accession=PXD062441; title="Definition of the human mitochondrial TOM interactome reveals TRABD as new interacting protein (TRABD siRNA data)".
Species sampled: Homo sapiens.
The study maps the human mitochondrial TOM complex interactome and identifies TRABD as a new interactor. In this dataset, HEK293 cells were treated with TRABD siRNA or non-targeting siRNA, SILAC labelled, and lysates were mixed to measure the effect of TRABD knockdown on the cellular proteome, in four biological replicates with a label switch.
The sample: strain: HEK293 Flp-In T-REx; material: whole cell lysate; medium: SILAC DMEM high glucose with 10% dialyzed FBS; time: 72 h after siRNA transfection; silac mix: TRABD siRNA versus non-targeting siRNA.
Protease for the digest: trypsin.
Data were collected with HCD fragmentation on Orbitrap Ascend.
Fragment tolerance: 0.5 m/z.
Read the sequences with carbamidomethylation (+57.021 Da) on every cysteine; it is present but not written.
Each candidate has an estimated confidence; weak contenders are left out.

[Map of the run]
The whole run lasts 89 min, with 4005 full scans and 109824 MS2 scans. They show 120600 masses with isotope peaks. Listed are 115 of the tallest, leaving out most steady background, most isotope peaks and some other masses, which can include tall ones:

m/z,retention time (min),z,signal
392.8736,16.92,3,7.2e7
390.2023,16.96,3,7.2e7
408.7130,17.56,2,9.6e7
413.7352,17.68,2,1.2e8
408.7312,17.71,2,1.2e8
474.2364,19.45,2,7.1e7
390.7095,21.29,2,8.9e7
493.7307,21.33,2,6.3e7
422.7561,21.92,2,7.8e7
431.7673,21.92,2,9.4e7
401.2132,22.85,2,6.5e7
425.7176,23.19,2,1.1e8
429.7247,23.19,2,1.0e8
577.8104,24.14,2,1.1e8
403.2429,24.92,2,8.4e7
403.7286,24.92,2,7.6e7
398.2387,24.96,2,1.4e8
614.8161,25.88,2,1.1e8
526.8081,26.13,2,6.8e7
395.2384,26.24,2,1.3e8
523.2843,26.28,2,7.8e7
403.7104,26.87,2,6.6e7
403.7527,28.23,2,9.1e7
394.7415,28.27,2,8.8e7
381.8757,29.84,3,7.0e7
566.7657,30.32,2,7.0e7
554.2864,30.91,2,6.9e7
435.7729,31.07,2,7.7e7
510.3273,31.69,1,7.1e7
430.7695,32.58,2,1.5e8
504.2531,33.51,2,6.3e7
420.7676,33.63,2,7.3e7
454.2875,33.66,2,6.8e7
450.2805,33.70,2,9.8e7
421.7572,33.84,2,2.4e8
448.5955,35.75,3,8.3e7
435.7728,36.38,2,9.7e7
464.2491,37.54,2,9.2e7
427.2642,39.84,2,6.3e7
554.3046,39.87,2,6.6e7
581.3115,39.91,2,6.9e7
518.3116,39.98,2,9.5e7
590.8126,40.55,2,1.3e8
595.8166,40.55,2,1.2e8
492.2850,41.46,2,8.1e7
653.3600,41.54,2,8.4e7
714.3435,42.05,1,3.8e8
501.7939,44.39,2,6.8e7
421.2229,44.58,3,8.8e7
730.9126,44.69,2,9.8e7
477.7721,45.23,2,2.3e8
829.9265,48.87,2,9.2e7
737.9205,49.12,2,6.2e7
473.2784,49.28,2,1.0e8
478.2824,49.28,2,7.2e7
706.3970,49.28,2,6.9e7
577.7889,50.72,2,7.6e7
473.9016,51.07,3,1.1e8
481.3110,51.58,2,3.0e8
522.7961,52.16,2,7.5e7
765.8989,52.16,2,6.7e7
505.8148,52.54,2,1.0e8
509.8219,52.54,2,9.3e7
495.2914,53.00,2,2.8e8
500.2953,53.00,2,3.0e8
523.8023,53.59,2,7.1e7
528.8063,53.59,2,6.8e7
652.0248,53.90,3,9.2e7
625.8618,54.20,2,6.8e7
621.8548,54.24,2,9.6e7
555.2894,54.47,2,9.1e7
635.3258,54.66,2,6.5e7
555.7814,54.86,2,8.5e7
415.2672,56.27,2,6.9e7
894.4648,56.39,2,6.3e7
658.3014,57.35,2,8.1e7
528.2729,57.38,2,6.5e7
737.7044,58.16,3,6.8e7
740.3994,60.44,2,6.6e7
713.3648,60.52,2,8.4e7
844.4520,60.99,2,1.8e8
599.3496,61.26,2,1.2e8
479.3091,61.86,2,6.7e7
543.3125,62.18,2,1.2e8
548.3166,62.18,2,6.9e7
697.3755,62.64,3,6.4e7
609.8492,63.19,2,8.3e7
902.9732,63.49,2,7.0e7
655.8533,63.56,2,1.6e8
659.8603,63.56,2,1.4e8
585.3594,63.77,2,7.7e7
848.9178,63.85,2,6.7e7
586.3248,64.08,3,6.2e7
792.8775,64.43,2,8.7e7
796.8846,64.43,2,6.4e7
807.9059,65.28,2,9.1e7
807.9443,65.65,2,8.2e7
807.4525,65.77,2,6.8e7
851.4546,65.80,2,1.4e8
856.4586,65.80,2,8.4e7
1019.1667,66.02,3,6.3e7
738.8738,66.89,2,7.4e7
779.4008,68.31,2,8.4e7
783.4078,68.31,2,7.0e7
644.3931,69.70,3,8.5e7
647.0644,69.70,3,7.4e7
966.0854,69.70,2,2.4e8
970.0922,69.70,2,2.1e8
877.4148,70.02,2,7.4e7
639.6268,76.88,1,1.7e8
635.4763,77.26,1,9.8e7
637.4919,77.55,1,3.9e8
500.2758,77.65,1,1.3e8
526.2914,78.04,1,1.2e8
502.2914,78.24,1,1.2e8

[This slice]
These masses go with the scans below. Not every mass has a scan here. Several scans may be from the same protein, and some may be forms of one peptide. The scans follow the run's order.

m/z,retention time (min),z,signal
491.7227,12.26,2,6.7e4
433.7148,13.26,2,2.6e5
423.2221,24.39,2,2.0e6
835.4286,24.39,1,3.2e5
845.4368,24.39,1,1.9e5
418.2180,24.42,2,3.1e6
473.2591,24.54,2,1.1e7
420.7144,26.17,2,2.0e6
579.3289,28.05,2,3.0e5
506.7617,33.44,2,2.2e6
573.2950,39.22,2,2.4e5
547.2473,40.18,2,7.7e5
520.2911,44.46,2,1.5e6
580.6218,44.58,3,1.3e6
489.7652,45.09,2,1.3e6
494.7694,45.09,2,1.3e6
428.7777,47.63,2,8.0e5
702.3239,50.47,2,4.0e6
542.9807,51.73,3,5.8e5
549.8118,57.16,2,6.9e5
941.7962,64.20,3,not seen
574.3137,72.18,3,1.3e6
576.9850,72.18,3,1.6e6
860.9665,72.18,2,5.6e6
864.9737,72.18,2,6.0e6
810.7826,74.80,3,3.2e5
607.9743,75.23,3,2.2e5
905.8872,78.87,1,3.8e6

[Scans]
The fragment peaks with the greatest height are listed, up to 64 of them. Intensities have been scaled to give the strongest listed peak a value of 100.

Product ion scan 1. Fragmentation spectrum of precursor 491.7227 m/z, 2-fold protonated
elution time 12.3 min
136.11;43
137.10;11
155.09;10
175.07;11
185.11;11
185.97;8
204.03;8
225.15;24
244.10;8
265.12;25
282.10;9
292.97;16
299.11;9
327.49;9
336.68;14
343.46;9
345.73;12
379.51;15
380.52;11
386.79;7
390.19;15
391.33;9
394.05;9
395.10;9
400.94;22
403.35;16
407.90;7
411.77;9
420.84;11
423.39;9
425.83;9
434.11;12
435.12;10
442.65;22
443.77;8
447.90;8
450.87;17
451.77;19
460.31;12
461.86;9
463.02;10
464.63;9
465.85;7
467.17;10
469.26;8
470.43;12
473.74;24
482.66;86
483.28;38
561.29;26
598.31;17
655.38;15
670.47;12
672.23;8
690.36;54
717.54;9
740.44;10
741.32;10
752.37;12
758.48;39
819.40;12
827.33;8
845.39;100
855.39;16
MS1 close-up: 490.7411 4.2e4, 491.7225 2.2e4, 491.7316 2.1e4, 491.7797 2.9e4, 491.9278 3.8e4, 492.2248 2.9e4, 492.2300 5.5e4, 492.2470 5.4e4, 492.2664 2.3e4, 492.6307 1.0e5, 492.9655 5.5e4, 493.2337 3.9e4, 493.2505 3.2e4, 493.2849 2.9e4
Putative peptide: HSCDALNR[Label:13C(6)15N(4)]
Posterior probability: 99%
Identified fragments: 185.11 (y1), 299.11 (y2), 483.28 (y4), 598.31 (y5), 758.48 (y6), 845.39 (y7), 423.39 (y7^2+), 225.15 (b2), 482.66 (p-H2O^2+)

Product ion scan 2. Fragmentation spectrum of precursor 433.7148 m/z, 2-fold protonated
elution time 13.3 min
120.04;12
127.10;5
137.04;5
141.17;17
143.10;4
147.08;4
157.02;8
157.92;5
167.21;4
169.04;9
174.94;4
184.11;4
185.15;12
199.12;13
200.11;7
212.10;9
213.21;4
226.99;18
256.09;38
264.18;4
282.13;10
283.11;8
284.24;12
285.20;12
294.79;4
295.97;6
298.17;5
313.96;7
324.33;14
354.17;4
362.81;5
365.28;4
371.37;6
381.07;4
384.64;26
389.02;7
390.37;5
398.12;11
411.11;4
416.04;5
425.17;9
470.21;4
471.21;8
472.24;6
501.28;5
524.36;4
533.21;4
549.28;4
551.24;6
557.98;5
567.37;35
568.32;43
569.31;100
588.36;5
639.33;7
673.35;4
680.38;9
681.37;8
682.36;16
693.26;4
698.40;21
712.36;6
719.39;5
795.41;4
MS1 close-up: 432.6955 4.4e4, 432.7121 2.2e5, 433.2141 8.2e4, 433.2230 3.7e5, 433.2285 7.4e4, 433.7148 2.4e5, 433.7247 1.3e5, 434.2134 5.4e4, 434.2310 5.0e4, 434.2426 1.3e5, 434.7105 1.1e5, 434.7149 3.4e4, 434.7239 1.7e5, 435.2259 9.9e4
Putative peptide: APEPTDAR[Label:13C(6)15N(4)]
Posterior probability: 99%
Identified fragments: 185.15 (y1), 256.09 (y2), 569.31 (y5), 285.20 (y5^2+), 698.40 (y6), 795.41 (y7), 398.12 (y7^2+), 169.04 (b2), 298.17 (b3), 682.36 (b7), 167.21 (y1-H2O), 354.17 (y3-NH3), 551.24 (y5-H2O), 680.38 (y6-H2O), 141.17 (a2)

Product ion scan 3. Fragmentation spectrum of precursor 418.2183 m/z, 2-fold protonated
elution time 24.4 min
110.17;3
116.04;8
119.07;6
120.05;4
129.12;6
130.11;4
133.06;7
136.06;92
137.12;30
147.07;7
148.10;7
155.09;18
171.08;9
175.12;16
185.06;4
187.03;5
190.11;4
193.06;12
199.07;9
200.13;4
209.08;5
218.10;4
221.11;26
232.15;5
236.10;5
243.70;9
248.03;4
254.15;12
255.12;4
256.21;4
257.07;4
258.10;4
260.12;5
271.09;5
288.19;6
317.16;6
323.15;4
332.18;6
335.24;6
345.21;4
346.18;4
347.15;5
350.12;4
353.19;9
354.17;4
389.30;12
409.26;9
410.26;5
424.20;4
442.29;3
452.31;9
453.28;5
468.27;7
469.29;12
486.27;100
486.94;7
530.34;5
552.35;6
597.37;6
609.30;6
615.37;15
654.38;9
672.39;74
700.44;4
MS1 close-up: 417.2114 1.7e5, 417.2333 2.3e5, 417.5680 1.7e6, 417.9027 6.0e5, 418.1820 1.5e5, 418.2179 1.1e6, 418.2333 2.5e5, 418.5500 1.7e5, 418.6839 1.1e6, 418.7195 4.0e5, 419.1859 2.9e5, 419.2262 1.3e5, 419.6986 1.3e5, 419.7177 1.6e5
Putative peptide: YGEPTLR
Posterior probability: 99%
Identified fragments: 175.12 (y1), 288.19 (y2), 389.30 (y3), 486.27 (y4), 243.70 (y4^2+), 615.37 (y5), 672.39 (y6), 221.11 (b2), 350.12 (b3), 468.27 (y4-H2O), 469.29 (y4-NH3), 597.37 (y5-H2O), 654.38 (y6-H2O), 332.18 (b3-H2O), 530.34 (b5-H2O), 193.06 (a2), 409.26 (p-H2O^2+)

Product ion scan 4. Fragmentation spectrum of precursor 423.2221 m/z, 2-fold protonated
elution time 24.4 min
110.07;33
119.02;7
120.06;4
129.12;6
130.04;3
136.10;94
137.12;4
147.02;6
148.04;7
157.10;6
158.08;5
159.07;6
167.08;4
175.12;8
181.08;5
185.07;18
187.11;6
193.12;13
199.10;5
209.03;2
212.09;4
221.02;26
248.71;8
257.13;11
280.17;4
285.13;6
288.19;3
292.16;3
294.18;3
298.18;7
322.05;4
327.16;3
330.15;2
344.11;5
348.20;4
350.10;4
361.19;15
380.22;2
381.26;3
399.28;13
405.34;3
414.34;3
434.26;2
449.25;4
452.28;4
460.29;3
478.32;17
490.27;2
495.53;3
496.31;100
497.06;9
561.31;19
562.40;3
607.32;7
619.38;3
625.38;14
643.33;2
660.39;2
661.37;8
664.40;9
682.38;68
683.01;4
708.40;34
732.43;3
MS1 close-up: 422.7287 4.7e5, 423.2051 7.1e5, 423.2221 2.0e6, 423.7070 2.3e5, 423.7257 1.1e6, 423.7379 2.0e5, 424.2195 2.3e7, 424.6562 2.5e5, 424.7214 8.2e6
Relative to scan 3, the neutral mass is about 10.01 Da heavier. Shared peaks include scan 3's b2 and b3. Moved by the same mass, divided by the ion's charge: that scan's y1 to 185.07, y2 to 298.18, y3 to 399.28, y4 to 496.31, y4^2+ to 248.71.
Putative peptide: YGEPTLR[Label:13C(6)15N(4)]
Posterior probability: 99%
Identified fragments: 185.07 (y1), 298.18 (y2), 399.28 (y3), 496.31 (y4), 248.71 (y4^2+), 625.38 (y5), 682.38 (y6), 221.02 (b2), 350.10 (b3), 661.37 (b6), 167.08 (y1-H2O), 280.17 (y2-H2O), 381.26 (y3-H2O), 478.32 (y4-H2O), 607.32 (y5-H2O), 664.40 (y6-H2O), 643.33 (b6-H2O), 193.12 (a2), 322.05 (a3)

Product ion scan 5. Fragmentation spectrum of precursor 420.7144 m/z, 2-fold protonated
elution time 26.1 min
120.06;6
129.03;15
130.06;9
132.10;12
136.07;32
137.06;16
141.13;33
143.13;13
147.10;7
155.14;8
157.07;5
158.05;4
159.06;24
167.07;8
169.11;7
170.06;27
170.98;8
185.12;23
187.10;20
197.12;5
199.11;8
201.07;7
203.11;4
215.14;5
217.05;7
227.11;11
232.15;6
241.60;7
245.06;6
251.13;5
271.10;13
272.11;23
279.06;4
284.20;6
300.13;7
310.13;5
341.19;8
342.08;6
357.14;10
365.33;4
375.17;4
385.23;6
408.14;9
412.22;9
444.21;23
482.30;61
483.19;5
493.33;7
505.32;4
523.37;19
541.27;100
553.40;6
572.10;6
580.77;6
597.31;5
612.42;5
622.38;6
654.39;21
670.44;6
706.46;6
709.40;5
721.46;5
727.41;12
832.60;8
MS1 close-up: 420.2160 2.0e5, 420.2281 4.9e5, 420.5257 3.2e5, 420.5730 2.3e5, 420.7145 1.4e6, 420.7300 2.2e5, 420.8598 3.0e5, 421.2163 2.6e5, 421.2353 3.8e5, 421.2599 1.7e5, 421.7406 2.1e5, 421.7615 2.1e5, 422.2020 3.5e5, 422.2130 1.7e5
Putative peptide: LWPSGDR[Label:13C(6)15N(4)]
Posterior probability: 99%
Identified fragments: 185.12 (y1), 357.14 (y3), 444.21 (y4), 541.27 (y5), 271.10 (y5^2+), 727.41 (y6), 167.07 (y1-H2O), 709.40 (y6-H2O), 272.11 (a2), 159.06 (immonium W)

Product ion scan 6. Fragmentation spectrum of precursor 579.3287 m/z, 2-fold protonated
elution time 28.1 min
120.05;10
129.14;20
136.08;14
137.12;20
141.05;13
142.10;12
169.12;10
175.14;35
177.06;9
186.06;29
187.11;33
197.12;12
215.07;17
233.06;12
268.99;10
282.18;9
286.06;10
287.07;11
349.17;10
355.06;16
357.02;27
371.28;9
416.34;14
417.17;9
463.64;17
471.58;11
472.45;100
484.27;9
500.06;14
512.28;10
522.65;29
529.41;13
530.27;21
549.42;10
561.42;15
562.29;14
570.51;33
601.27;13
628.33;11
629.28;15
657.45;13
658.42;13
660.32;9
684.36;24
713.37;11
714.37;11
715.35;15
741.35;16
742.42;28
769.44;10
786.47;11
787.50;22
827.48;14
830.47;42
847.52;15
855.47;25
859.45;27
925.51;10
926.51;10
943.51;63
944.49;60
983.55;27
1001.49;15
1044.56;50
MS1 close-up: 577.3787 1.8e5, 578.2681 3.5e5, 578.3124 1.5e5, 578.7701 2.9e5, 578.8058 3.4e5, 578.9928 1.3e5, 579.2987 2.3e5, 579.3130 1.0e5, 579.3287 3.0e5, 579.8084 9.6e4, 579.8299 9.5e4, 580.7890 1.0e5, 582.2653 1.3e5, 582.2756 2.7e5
Putative peptide: LQEELEKLR
Posterior probability: 50%
Not ruled out: QELEELKIR (prob. 10%)
Identified fragments (top candidate): 175.14 (y1), 416.34 (y3), 658.42 (y5), 787.50 (y6), 1044.56 (y8), 371.28 (b3), 742.42 (b6), 983.55 (b8), 769.44 (y6-H2O), 570.51 (p-H2O^2+)

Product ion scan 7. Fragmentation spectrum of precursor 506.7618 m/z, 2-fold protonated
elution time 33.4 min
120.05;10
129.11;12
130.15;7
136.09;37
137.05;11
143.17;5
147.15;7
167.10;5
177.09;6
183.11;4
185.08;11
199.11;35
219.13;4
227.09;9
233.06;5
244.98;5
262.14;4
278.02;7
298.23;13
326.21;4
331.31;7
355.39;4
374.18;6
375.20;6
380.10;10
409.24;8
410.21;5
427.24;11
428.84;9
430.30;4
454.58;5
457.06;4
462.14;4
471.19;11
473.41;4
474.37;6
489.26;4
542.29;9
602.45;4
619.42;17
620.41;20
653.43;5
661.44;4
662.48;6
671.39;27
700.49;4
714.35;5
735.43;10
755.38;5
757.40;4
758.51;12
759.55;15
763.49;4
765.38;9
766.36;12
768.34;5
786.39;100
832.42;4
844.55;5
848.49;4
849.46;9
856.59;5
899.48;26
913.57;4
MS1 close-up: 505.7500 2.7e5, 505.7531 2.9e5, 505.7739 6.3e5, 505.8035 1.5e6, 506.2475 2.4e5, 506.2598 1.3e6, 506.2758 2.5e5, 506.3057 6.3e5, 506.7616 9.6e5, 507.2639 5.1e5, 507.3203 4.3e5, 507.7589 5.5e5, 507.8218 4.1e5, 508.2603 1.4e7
Putative peptide: LLDEDEIR[Label:13C(6)15N(4)]
Posterior probability: 99%
Identified fragments: 185.08 (y1), 298.23 (y2), 427.24 (y3), 542.29 (y4), 671.39 (y5), 786.39 (y6), 899.48 (y7), 227.09 (b2), 471.19 (b4), 167.10 (y1-H2O), 409.24 (y3-H2O), 768.34 (y6-H2O), 199.11 (a2)

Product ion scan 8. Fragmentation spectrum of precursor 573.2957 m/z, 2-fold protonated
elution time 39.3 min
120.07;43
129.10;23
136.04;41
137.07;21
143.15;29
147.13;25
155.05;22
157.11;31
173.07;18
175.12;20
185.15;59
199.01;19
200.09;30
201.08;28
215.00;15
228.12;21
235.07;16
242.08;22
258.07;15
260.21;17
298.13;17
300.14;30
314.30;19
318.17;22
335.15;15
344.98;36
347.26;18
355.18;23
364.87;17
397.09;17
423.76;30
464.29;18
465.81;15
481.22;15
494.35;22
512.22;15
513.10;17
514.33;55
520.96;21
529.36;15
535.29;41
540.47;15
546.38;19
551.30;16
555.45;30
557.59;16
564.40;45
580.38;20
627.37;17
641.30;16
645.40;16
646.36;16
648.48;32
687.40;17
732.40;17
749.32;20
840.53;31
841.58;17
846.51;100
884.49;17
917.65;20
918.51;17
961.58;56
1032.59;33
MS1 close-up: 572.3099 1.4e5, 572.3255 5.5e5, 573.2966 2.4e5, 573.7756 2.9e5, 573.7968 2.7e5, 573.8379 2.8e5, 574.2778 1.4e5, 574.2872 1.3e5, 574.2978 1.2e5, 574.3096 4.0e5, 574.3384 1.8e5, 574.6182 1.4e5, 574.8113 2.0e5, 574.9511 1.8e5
Putative peptide: IADPTLAEMGK
Posterior probability: 99%
Identified fragments: 147.13 (y1), 335.15 (y3), 464.29 (y4), 535.29 (y5), 648.48 (y6), 749.32 (y7), 846.51 (y8), 423.76 (y8^2+), 961.58 (y9), 1032.59 (y10), 185.15 (b2), 300.14 (b3), 129.10 (y1-H2O), 318.17 (y3-NH3), 732.40 (y7-NH3), 157.11 (a2), 564.40 (p-H2O^2+)

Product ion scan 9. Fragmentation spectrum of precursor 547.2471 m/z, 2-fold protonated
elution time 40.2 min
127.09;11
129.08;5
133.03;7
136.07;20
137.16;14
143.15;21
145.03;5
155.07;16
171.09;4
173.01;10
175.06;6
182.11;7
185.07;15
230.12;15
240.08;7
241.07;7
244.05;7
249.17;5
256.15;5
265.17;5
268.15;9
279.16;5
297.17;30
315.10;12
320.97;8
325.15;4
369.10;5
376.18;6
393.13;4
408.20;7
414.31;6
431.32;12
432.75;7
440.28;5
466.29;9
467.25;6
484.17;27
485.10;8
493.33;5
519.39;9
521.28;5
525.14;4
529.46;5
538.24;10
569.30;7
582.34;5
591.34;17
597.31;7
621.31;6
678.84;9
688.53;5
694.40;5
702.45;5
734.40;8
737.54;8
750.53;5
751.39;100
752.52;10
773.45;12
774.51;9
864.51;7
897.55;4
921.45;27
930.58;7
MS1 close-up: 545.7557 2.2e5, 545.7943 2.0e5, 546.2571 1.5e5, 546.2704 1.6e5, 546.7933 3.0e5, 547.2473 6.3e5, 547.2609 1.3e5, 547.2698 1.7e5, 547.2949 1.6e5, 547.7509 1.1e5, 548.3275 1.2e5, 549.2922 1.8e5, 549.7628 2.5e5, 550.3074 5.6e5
Putative peptide: GDGLCCYLK[Label:13C(6)15N(2)]
Posterior probability: 99%
Identified fragments: 268.15 (y2), 431.32 (y3), 591.34 (y4), 751.39 (y5), 376.18 (y5^2+), 864.51 (y6), 432.75 (y6^2+), 921.45 (y7), 173.01 (b2), 230.12 (b3), 414.31 (y3-NH3), 734.40 (y5-NH3), 325.15 (b4-H2O), 145.03 (a2), 155.07 (b2-H2O or y1), 538.24 (p-H2O^2+), 136.07 (immonium Y), 752.52 (y5 isotope)

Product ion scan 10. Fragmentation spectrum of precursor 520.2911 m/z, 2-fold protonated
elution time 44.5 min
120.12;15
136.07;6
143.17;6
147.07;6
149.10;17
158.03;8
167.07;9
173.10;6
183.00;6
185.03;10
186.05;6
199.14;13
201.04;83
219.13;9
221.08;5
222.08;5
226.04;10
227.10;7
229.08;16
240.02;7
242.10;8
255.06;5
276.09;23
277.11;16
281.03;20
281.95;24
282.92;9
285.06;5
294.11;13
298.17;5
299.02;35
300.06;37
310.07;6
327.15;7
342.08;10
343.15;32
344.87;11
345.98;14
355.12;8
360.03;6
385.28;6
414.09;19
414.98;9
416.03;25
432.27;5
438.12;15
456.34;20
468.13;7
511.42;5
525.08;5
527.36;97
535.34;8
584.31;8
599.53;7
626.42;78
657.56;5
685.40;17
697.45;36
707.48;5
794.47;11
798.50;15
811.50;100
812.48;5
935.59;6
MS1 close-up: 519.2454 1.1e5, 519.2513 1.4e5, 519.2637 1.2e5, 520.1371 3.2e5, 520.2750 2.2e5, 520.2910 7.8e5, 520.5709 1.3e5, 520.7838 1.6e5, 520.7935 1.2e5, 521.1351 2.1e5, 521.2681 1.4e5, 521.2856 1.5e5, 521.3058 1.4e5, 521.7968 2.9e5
Putative peptide: DINAVAASLR[Label:13C(6)15N(4)]
Posterior probability: 99%
Identified fragments: 185.03 (y1), 298.17 (y2), 385.28 (y3), 456.34 (y4), 527.36 (y5), 626.42 (y6), 697.45 (y7), 811.50 (y8), 229.08 (b2), 343.15 (b3), 414.09 (b4), 584.31 (b6), 167.07 (y1-H2O), 794.47 (y8-NH3), 201.04 (a2), 511.42 (p-H2O^2+), 812.48 (y8 isotope)

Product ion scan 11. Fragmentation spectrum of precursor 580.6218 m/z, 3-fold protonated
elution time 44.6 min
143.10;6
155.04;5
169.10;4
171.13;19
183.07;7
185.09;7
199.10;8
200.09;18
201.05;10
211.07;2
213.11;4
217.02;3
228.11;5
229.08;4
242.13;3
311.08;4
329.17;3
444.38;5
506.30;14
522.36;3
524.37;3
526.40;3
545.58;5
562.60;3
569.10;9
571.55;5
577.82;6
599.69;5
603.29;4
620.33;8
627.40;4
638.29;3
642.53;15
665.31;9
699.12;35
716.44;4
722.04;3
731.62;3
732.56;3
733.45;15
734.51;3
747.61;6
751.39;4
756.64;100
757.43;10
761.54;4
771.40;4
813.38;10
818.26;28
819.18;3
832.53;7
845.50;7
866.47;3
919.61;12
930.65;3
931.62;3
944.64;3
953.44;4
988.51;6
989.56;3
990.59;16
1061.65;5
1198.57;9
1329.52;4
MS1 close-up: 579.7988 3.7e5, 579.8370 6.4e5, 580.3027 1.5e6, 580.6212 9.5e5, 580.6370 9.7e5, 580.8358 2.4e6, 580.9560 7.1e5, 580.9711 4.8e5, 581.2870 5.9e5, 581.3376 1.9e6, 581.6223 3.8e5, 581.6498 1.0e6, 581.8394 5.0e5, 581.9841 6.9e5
Putative peptide: VVVLMGSTSDLGHCEK[Label:13C(6)15N(2)]
Posterior probability: 99%
Identified fragments: 155.04 (y1), 444.38 (y3), 638.29 (y5), 751.39 (y6), 866.47 (y7), 953.44 (y8), 1198.57 (y11), 1329.52 (y12), 665.31 (y12^2+), 722.04 (y13^2+), 771.40 (y14^2+), 199.10 (b2), 620.33 (y5-H2O), 733.45 (y6-H2O), 524.37 (b5-H2O), 171.13 (a2), 734.51 (y6-H2O isotope)

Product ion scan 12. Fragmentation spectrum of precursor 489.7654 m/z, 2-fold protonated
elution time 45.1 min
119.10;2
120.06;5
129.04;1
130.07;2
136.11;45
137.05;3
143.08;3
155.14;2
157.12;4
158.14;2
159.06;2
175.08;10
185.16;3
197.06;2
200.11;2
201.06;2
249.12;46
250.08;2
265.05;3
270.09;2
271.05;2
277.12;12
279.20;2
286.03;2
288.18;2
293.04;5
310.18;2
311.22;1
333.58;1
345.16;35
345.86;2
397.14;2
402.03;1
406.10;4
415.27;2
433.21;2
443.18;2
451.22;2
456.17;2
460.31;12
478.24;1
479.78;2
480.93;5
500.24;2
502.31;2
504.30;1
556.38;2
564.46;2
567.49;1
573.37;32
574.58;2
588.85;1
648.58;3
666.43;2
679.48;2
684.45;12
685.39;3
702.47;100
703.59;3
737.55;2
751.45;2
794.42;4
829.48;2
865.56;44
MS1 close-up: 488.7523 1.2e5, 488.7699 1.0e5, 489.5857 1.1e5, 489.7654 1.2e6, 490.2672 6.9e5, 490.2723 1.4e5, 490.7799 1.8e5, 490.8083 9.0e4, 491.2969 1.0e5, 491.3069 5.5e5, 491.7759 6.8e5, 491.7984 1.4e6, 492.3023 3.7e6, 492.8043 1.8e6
Putative peptide: LYELDGLR
Posterior probability: 99%
Identified fragments: 175.08 (y1), 288.18 (y2), 345.16 (y3), 460.31 (y4), 573.37 (y5), 702.47 (y6), 865.56 (y7), 277.12 (b2), 406.10 (b3), 157.12 (y1-H2O), 443.18 (y4-NH3), 684.45 (y6-H2O), 249.12 (a2), 480.93 (p-H2O^2+), 136.11 (immonium Y), 703.59 (y6 isotope)

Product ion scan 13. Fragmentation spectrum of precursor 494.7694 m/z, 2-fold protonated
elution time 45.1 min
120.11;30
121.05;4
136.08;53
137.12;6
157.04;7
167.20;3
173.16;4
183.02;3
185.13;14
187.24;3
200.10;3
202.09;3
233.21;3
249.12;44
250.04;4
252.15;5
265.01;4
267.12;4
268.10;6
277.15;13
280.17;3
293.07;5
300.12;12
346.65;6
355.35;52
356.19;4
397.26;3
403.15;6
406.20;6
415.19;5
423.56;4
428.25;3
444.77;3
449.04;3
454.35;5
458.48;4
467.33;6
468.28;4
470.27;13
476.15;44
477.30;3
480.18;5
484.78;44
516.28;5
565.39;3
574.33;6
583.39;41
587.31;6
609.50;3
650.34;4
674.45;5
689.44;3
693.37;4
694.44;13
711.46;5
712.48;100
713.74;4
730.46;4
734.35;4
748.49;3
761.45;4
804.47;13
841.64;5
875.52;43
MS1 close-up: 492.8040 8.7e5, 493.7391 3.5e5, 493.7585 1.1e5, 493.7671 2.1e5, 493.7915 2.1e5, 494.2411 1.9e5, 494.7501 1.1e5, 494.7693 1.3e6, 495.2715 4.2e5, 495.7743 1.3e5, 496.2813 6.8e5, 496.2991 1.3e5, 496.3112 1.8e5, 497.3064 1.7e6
Relative to scan 12, this peptide measures about 10.01 Da heavier. The peaks in common include that scan's b2 and b3. Shifted by that mass: that scan's y1 to 185.13, y3 to 355.35, y4 to 470.27, y5 to 583.39, y6 to 712.48.
Putative peptide: LYELDGLR[Label:13C(6)15N(4)]
Posterior probability: 99%
Identified fragments: 185.13 (y1), 355.35 (y3), 470.27 (y4), 583.39 (y5), 712.48 (y6), 875.52 (y7), 277.15 (b2), 406.20 (b3), 804.47 (b7), 167.20 (y1-H2O), 565.39 (y5-H2O), 694.44 (y6-H2O), 249.12 (a2), 136.08 (immonium Y), 356.19 (y3 isotope)

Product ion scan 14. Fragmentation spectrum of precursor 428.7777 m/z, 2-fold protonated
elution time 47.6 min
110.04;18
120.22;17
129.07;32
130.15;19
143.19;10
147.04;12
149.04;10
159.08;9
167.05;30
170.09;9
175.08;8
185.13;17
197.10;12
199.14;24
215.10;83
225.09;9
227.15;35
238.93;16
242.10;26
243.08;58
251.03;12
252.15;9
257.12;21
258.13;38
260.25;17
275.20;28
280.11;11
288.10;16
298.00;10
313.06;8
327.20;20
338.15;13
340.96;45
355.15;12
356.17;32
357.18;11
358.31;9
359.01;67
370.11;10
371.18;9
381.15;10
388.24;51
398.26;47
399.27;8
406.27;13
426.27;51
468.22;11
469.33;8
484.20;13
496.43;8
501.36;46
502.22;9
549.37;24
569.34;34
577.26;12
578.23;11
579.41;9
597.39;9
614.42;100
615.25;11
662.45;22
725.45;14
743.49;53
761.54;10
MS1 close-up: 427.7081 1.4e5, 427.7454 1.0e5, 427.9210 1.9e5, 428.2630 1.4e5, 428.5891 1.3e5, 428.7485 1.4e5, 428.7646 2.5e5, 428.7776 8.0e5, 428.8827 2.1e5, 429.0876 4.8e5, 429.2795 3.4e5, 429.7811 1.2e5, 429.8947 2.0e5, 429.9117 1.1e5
Putative peptide: LELLLQK
Posterior probability: 90%
Identified fragments: 147.04 (y1), 275.20 (y2), 388.24 (y3), 501.36 (y4), 614.42 (y5), 743.49 (y6), 243.08 (b2), 356.17 (b3), 129.07 (y1-H2O), 257.12 (y2-H2O), 597.39 (y5-NH3), 725.45 (y6-H2O), 225.09 (b2-H2O), 338.15 (b3-H2O), 215.10 (a2), 502.22 (y4 isotope), 615.25 (y5 isotope)

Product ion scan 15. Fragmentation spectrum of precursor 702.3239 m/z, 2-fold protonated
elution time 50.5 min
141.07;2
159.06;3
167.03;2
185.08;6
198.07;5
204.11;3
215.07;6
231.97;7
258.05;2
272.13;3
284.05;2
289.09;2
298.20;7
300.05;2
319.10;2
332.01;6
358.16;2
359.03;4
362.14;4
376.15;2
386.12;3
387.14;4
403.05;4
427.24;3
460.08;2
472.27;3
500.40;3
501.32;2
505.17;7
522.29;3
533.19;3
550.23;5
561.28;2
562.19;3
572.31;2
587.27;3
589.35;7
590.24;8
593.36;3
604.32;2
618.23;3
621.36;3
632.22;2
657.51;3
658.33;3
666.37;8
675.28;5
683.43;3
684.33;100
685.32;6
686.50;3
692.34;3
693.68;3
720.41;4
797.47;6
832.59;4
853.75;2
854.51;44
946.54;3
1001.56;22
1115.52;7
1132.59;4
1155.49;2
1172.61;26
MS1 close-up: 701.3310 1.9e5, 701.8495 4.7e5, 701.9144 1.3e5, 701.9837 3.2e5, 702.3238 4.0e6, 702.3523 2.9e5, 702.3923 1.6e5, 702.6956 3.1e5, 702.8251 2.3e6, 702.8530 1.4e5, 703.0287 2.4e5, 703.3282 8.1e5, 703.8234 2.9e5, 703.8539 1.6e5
Putative peptide: ACGNFGIPCELR[Label:13C(6)15N(4)]
Posterior probability: 99%
Identified fragments: 185.08 (y1), 298.20 (y2), 427.24 (y3), 587.27 (y4), 684.33 (y5), 797.47 (y6), 854.51 (y7), 1001.56 (y8), 1115.52 (y9), 1172.61 (y10), 289.09 (b3), 550.23 (b5), 720.41 (b7), 666.37 (y5-H2O), 386.12 (b4-NH3), 533.19 (b5-NH3), 590.24 (b6-NH3), 204.11 (a2), 522.29 (a5), 692.34 (a7), 685.32 (y5 isotope)

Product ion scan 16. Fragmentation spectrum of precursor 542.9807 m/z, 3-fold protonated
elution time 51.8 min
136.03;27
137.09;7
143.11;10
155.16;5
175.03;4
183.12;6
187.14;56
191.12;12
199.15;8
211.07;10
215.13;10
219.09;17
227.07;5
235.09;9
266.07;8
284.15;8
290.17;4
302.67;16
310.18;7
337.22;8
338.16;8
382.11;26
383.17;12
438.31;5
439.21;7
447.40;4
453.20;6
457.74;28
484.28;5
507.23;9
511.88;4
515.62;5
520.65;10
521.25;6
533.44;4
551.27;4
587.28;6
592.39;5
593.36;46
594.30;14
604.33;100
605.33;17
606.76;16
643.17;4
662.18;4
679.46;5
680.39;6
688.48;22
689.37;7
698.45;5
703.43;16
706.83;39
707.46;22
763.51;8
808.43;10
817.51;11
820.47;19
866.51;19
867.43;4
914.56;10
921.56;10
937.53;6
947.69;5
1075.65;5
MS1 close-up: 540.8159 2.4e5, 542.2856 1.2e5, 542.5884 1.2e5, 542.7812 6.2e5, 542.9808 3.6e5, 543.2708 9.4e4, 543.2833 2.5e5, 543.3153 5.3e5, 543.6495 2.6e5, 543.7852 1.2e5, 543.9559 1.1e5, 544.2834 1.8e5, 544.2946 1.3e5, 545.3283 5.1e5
Putative peptide: TLAEHQQLIPLVEK[Label:13C(6)15N(2)]
Posterior probability: 99%
Identified fragments: 155.16 (y1), 284.15 (y2), 593.36 (y5), 947.69 (y8), 1075.65 (y9), 606.76 (y10^2+), 706.83 (y12^2+), 763.51 (y13^2+), 215.13 (b2), 680.39 (b6), 808.43 (b7), 921.56 (b8), 688.48 (y6-H2O), 187.14 (a2), 594.30 (y5 isotope), 689.37 (y6-H2O isotope)

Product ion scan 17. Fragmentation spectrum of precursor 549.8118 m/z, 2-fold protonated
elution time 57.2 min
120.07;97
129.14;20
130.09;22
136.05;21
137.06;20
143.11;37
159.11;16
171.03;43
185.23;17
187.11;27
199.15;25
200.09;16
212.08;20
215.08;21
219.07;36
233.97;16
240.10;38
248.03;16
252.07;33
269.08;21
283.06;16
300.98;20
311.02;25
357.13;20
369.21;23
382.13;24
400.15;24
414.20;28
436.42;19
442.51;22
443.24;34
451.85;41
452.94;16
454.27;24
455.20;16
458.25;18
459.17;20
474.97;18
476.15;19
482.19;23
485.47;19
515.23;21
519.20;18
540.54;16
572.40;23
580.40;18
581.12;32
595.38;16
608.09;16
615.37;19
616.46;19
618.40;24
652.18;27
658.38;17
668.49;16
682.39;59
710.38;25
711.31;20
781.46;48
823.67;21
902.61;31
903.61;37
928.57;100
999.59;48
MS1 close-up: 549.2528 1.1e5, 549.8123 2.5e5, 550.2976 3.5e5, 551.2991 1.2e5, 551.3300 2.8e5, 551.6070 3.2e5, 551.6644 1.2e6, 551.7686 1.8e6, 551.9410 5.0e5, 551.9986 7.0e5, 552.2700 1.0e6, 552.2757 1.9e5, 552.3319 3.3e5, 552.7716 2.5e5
Putative peptide: VAFVNWINK[Label:13C(6)15N(2)]
Posterior probability: 99%
Identified fragments: 269.08 (y2), 382.13 (y3), 682.39 (y5), 781.46 (y6), 928.57 (y7), 999.59 (y8), 171.03 (b2), 143.11 (a2), 120.07 (immonium F), 159.11 (immonium W)

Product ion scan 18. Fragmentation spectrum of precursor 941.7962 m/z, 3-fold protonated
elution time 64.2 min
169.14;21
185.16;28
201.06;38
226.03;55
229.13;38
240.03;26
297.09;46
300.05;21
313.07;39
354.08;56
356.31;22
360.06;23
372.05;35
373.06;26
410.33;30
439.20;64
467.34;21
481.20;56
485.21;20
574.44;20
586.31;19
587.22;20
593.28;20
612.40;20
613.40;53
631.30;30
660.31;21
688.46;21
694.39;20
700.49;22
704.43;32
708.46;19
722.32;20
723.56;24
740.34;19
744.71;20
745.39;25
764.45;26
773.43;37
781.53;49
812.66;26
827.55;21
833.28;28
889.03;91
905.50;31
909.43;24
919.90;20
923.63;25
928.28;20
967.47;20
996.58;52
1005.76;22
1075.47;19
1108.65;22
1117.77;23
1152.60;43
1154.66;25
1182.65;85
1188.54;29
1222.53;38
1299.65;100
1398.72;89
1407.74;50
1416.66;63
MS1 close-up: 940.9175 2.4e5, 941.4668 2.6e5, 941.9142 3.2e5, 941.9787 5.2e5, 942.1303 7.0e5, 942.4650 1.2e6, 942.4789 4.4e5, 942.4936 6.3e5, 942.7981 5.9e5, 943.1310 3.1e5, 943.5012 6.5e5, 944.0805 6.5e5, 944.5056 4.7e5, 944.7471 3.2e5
Putative peptide: VELFFK[Label:13C(6)15N(2)]DDANNDPQWSEEQLIAAK[Label:13C(6)15N(2)]
Posterior probability: 90%
Identified fragments: 226.03 (y2), 297.09 (y3), 410.33 (y4), 909.43 (y8), 996.58 (y9), 1182.65 (y10), 1407.74 (y12), 704.43 (y12^2+), 229.13 (b2), 1416.66 (b12), 1299.65 (b22^2+), 905.50 (b15-H2O^2+), 201.06 (a2)

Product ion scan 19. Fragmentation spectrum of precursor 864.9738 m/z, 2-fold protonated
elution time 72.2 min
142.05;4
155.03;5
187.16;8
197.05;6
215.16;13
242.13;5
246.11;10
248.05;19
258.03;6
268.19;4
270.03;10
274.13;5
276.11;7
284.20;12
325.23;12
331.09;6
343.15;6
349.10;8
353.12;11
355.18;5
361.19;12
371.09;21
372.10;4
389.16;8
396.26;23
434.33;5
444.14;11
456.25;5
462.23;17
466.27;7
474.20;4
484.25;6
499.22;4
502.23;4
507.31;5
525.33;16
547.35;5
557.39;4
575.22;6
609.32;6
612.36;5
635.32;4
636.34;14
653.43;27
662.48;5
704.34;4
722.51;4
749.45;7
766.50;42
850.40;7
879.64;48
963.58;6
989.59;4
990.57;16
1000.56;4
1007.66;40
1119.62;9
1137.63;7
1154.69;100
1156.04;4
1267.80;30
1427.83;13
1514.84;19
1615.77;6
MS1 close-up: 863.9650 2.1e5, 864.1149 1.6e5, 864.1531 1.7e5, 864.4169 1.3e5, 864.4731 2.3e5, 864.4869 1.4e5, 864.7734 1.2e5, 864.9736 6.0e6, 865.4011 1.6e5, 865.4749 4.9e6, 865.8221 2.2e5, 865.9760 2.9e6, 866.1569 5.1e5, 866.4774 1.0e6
Putative peptide: ITSCIFQLLQEAGIK[Label:13C(6)15N(2)]
Posterior probability: 99%
Identified fragments: 155.03 (y1), 268.19 (y2), 325.23 (y3), 396.26 (y4), 525.33 (y5), 653.43 (y6), 766.50 (y7), 879.64 (y8), 1007.66 (y9), 1154.69 (y10), 1267.80 (y11), 1427.83 (y12), 1514.84 (y13), 1615.77 (y14), 215.16 (b2), 462.23 (b4), 575.22 (b5), 722.51 (b6), 850.40 (b7), 963.58 (b8), 507.31 (y5-H2O), 635.32 (y6-H2O), 636.34 (y6-NH3), 749.45 (y7-NH3), 989.59 (y9-H2O), 990.57 (y9-NH3), 1137.63 (y10-NH3), 197.05 (b2-H2O), 284.20 (b3-H2O), 444.14 (b4-H2O), 557.39 (b5-H2O), 704.34 (b6-H2O), 187.16 (a2), 274.13 (a3), 434.33 (a4), 547.35 (a5)

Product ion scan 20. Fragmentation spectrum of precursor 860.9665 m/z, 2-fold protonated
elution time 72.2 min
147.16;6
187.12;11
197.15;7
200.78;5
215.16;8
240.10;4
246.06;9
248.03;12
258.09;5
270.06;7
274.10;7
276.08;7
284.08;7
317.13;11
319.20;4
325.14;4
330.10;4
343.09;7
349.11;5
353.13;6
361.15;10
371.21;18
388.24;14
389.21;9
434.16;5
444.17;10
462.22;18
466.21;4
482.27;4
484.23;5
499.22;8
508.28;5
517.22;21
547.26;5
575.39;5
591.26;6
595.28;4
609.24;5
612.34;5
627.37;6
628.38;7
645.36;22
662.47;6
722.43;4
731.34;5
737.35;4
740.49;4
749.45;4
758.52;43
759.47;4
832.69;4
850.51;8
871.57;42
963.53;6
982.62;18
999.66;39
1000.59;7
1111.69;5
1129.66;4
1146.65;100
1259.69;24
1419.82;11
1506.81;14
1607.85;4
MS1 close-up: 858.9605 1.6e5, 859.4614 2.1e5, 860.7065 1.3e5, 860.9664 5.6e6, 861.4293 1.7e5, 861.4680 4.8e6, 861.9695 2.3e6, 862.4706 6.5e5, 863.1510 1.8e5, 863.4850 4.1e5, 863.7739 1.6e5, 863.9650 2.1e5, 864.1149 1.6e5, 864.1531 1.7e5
Compared with scan 19, the neutral mass is about 8.01 Da lighter. Recurring here: that scan's b2, b4, b5, b6, b7 and b8. Shifted by that mass: scan 19's y1 to 147.16, y3 to 317.13, y4 to 388.24, y5 to 517.22, y6 to 645.36.
Putative peptide: ITSCIFQLLQEAGIK
Posterior probability: 99%
Identified fragments: 147.16 (y1), 317.13 (y3), 388.24 (y4), 517.22 (y5), 645.36 (y6), 758.52 (y7), 871.57 (y8), 999.66 (y9), 1146.65 (y10), 1259.69 (y11), 1419.82 (y12), 1506.81 (y13), 1607.85 (y14), 215.16 (b2), 462.22 (b4), 575.39 (b5), 722.43 (b6), 850.51 (b7), 963.53 (b8), 371.21 (y4-NH3), 499.22 (y5-H2O), 627.37 (y6-H2O), 628.38 (y6-NH3), 740.49 (y7-H2O), 982.62 (y9-NH3), 1129.66 (y10-NH3), 197.15 (b2-H2O), 284.08 (b3-H2O), 444.17 (b4-H2O), 187.12 (a2), 274.10 (a3), 434.16 (a4), 547.26 (a5), 759.47 (y7 isotope), 1000.59 (y9 isotope)

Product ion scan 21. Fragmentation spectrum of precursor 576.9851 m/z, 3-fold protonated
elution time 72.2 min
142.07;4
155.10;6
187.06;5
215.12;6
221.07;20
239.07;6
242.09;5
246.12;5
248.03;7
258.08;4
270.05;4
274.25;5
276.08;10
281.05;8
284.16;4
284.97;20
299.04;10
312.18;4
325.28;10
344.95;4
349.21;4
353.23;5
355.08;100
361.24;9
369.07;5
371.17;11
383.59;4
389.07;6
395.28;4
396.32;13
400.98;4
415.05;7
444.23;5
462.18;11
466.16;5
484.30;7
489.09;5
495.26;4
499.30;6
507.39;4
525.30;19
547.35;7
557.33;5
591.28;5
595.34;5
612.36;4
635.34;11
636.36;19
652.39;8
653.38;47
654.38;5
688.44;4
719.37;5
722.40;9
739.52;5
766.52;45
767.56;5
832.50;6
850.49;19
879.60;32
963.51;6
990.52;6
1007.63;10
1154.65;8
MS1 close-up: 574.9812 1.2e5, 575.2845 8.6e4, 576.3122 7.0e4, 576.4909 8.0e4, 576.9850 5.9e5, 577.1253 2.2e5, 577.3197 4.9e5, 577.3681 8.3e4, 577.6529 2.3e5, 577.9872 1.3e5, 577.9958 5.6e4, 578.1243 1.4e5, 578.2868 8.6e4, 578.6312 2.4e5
Same neutral mass as scan 19, in a different charge state and at about the same time. Recurring here: that scan's y3, y4, y5, y6, y7, y8, y9 and y10.
Putative peptide: ITSCIFQLLQEAGIK[Label:13C(6)15N(2)]
Posterior probability: 99%
Identified fragments: 155.10 (y1), 325.28 (y3), 396.32 (y4), 525.30 (y5), 653.38 (y6), 766.52 (y7), 879.60 (y8), 1007.63 (y9), 1154.65 (y10), 215.12 (b2), 462.18 (b4), 722.40 (b6), 850.49 (b7), 963.51 (b8), 507.39 (y5-H2O), 635.34 (y6-H2O), 636.36 (y6-NH3), 284.16 (b3-H2O), 444.23 (b4-H2O), 557.33 (b5-H2O), 274.25 (a3), 547.35 (a5), 654.38 (y6 isotope), 767.56 (y7 isotope)

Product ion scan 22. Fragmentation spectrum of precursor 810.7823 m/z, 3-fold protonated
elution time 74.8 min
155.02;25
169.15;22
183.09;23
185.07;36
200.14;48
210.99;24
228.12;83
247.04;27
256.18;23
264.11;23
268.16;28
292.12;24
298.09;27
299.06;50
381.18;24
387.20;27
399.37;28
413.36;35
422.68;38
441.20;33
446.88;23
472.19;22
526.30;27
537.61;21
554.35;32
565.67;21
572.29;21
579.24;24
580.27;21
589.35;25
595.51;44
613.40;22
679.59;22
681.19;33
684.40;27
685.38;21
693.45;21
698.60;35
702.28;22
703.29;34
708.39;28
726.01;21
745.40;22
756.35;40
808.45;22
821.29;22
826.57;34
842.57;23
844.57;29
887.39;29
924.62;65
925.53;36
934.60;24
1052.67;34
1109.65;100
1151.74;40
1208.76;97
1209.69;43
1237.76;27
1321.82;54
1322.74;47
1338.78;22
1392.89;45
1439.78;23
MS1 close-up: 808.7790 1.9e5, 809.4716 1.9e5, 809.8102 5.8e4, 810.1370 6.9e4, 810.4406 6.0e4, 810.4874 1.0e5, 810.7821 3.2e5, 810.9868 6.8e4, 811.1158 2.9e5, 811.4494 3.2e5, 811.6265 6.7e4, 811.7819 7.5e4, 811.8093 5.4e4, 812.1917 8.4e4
Putative peptide: QYSPLLAAFTTQGQSELTLLLK[Label:13C(6)15N(2)]
Posterior probability: 99%
Identified fragments: 268.16 (y2), 595.51 (y5), 924.62 (y8), 1052.67 (y9), 1109.65 (y10), 1237.76 (y11), 1338.78 (y12), 1439.78 (y13), 1151.74 (y21^2+), 292.12 (b2), 589.35 (b5), 844.57 (b8), 1321.82 (b12), 572.29 (b5-NH3), 684.40 (b6-H2O), 681.19 (b13-H2O^2+), 264.11 (a2), 925.53 (y8 isotope), 1322.74 (b12 isotope)

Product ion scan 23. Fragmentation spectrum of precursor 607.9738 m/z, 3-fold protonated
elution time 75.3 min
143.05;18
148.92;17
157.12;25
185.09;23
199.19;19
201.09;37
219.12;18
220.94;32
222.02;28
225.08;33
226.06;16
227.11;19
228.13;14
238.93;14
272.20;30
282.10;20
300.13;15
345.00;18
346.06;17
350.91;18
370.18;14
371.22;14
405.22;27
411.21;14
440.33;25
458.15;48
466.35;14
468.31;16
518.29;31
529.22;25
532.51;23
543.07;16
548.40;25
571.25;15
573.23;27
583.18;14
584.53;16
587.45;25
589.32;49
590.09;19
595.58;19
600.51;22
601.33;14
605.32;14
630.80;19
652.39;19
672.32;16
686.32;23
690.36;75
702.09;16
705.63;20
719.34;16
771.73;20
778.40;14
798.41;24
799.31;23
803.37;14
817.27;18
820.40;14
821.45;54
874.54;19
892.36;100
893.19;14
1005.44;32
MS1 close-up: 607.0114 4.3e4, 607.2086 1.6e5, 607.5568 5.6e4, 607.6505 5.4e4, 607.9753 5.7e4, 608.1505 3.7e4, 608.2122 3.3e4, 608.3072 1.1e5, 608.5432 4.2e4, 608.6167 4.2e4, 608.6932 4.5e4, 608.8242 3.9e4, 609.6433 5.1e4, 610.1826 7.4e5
Putative peptide: FAADIISVLAMTMSGER[Label:13C(6)15N(4)]
Posterior probability: 99%
Identified fragments: 185.09 (y1), 371.22 (y3), 458.15 (y4), 589.32 (y5), 690.36 (y6), 821.45 (y7), 411.21 (y7^2+), 892.36 (y8), 1005.44 (y9), 219.12 (b2), 405.22 (b4), 518.29 (b5), 571.25 (y5-H2O), 672.32 (y6-H2O), 803.37 (y7-H2O), 201.09 (b2-H2O), 272.20 (b3-H2O), 893.19 (y8 isotope)

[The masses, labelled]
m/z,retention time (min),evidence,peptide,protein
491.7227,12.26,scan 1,HSCDALNR[Label:13C(6)15N(4)],PDXDC1
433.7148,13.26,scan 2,APEPTDAR[Label:13C(6)15N(4)],HTATSF1
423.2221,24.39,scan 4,YGEPTLR[Label:13C(6)15N(4)],PSMD2
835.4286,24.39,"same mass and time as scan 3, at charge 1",YGEPTLR,PSMD2
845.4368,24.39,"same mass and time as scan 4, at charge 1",YGEPTLR[Label:13C(6)15N(4)],PSMD2
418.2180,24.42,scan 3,YGEPTLR,PSMD2
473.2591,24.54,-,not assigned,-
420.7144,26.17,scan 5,LWPSGDR[Label:13C(6)15N(4)],PAICS
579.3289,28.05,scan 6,LQEELEKLR (uncertain),-
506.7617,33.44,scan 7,LLDEDEIR[Label:13C(6)15N(4)],HTATSF1
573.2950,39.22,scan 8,IADPTLAEMGK,PDXDC1 (or a close relative)
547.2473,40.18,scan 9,GDGLCCYLK[Label:13C(6)15N(2)],HTATSF1
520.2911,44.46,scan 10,DINAVAASLR[Label:13C(6)15N(4)],BZW1
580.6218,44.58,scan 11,VVVLMGSTSDLGHCEK[Label:13C(6)15N(2)],PAICS
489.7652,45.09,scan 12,LYELDGLR,UCHL5
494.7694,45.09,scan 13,LYELDGLR[Label:13C(6)15N(4)],UCHL5
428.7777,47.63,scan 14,LELLLQK,-
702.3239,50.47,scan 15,ACGNFGIPCELR[Label:13C(6)15N(4)],PAICS
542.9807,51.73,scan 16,TLAEHQQLIPLVEK[Label:13C(6)15N(2)],UCHL5
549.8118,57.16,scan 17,VAFVNWINK[Label:13C(6)15N(2)],PLS1
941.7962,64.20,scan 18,VELFFK[Label:13C(6)15N(2)]DDANNDPQWSEEQLIAAK[Label:13C(6)15N(2)],PAICS
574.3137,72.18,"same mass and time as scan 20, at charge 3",ITSCIFQLLQEAGIK,PAICS
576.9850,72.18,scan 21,ITSCIFQLLQEAGIK[Label:13C(6)15N(2)],PAICS
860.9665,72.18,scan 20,ITSCIFQLLQEAGIK,PAICS
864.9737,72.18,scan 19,ITSCIFQLLQEAGIK[Label:13C(6)15N(2)],PAICS
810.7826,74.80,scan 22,QYSPLLAAFTTQGQSELTLLLK[Label:13C(6)15N(2)],BZW1
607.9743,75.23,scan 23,FAADIISVLAMTMSGER[Label:13C(6)15N(4)],PSMD2
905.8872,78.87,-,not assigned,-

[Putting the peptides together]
- Scans 1 and 8: 2 peptides of Pyridoxal-dependent decarboxylase domain-containing protein 1 (PDXDC1, Q6P996). These scans cover residues 8-18 and 423-430 of its 788 residues. 1 of the peptides could also come from a close relative.
- Scans 2, 7 and 9: 3 peptides of 17S U2 SnRNP complex component HTATSF1 (HTATSF1, O43719). These scans cover residues 105-112, 182-190 and 200-207 of its 755 residues.
- Scans 3, 4 and 23: 2 peptides of 26S proteasome non-ATPase regulatory subunit 2 (PSMD2, Q13200). These scans cover residues 121-137 and 681-687 of its 908 residues.
- Scans 5, 11, 15, 18, 19, 20 and 21: 5 peptides of Bifunctional phosphoribosylaminoimidazole carboxylase/phosphoribosylaminoimidazole succinocarboxamide synthetase (PAICS, P22234). These scans cover residues 60-74, 126-149, 216-222, 268-283 and 287-298 of its 425 residues.
- Scans 10 and 22: 2 peptides of eIF5-mimic protein 2 (BZW1, Q7L1Q6). These scans cover residues 198-207 and 323-344 of its 419 residues.
- Scans 12, 13 and 16: 2 peptides of Ubiquitin carboxyl-terminal hydrolase isozyme L5 (UCHL5, Q9Y5K5). These scans cover residues 175-182 and 302-315 of its 329 residues.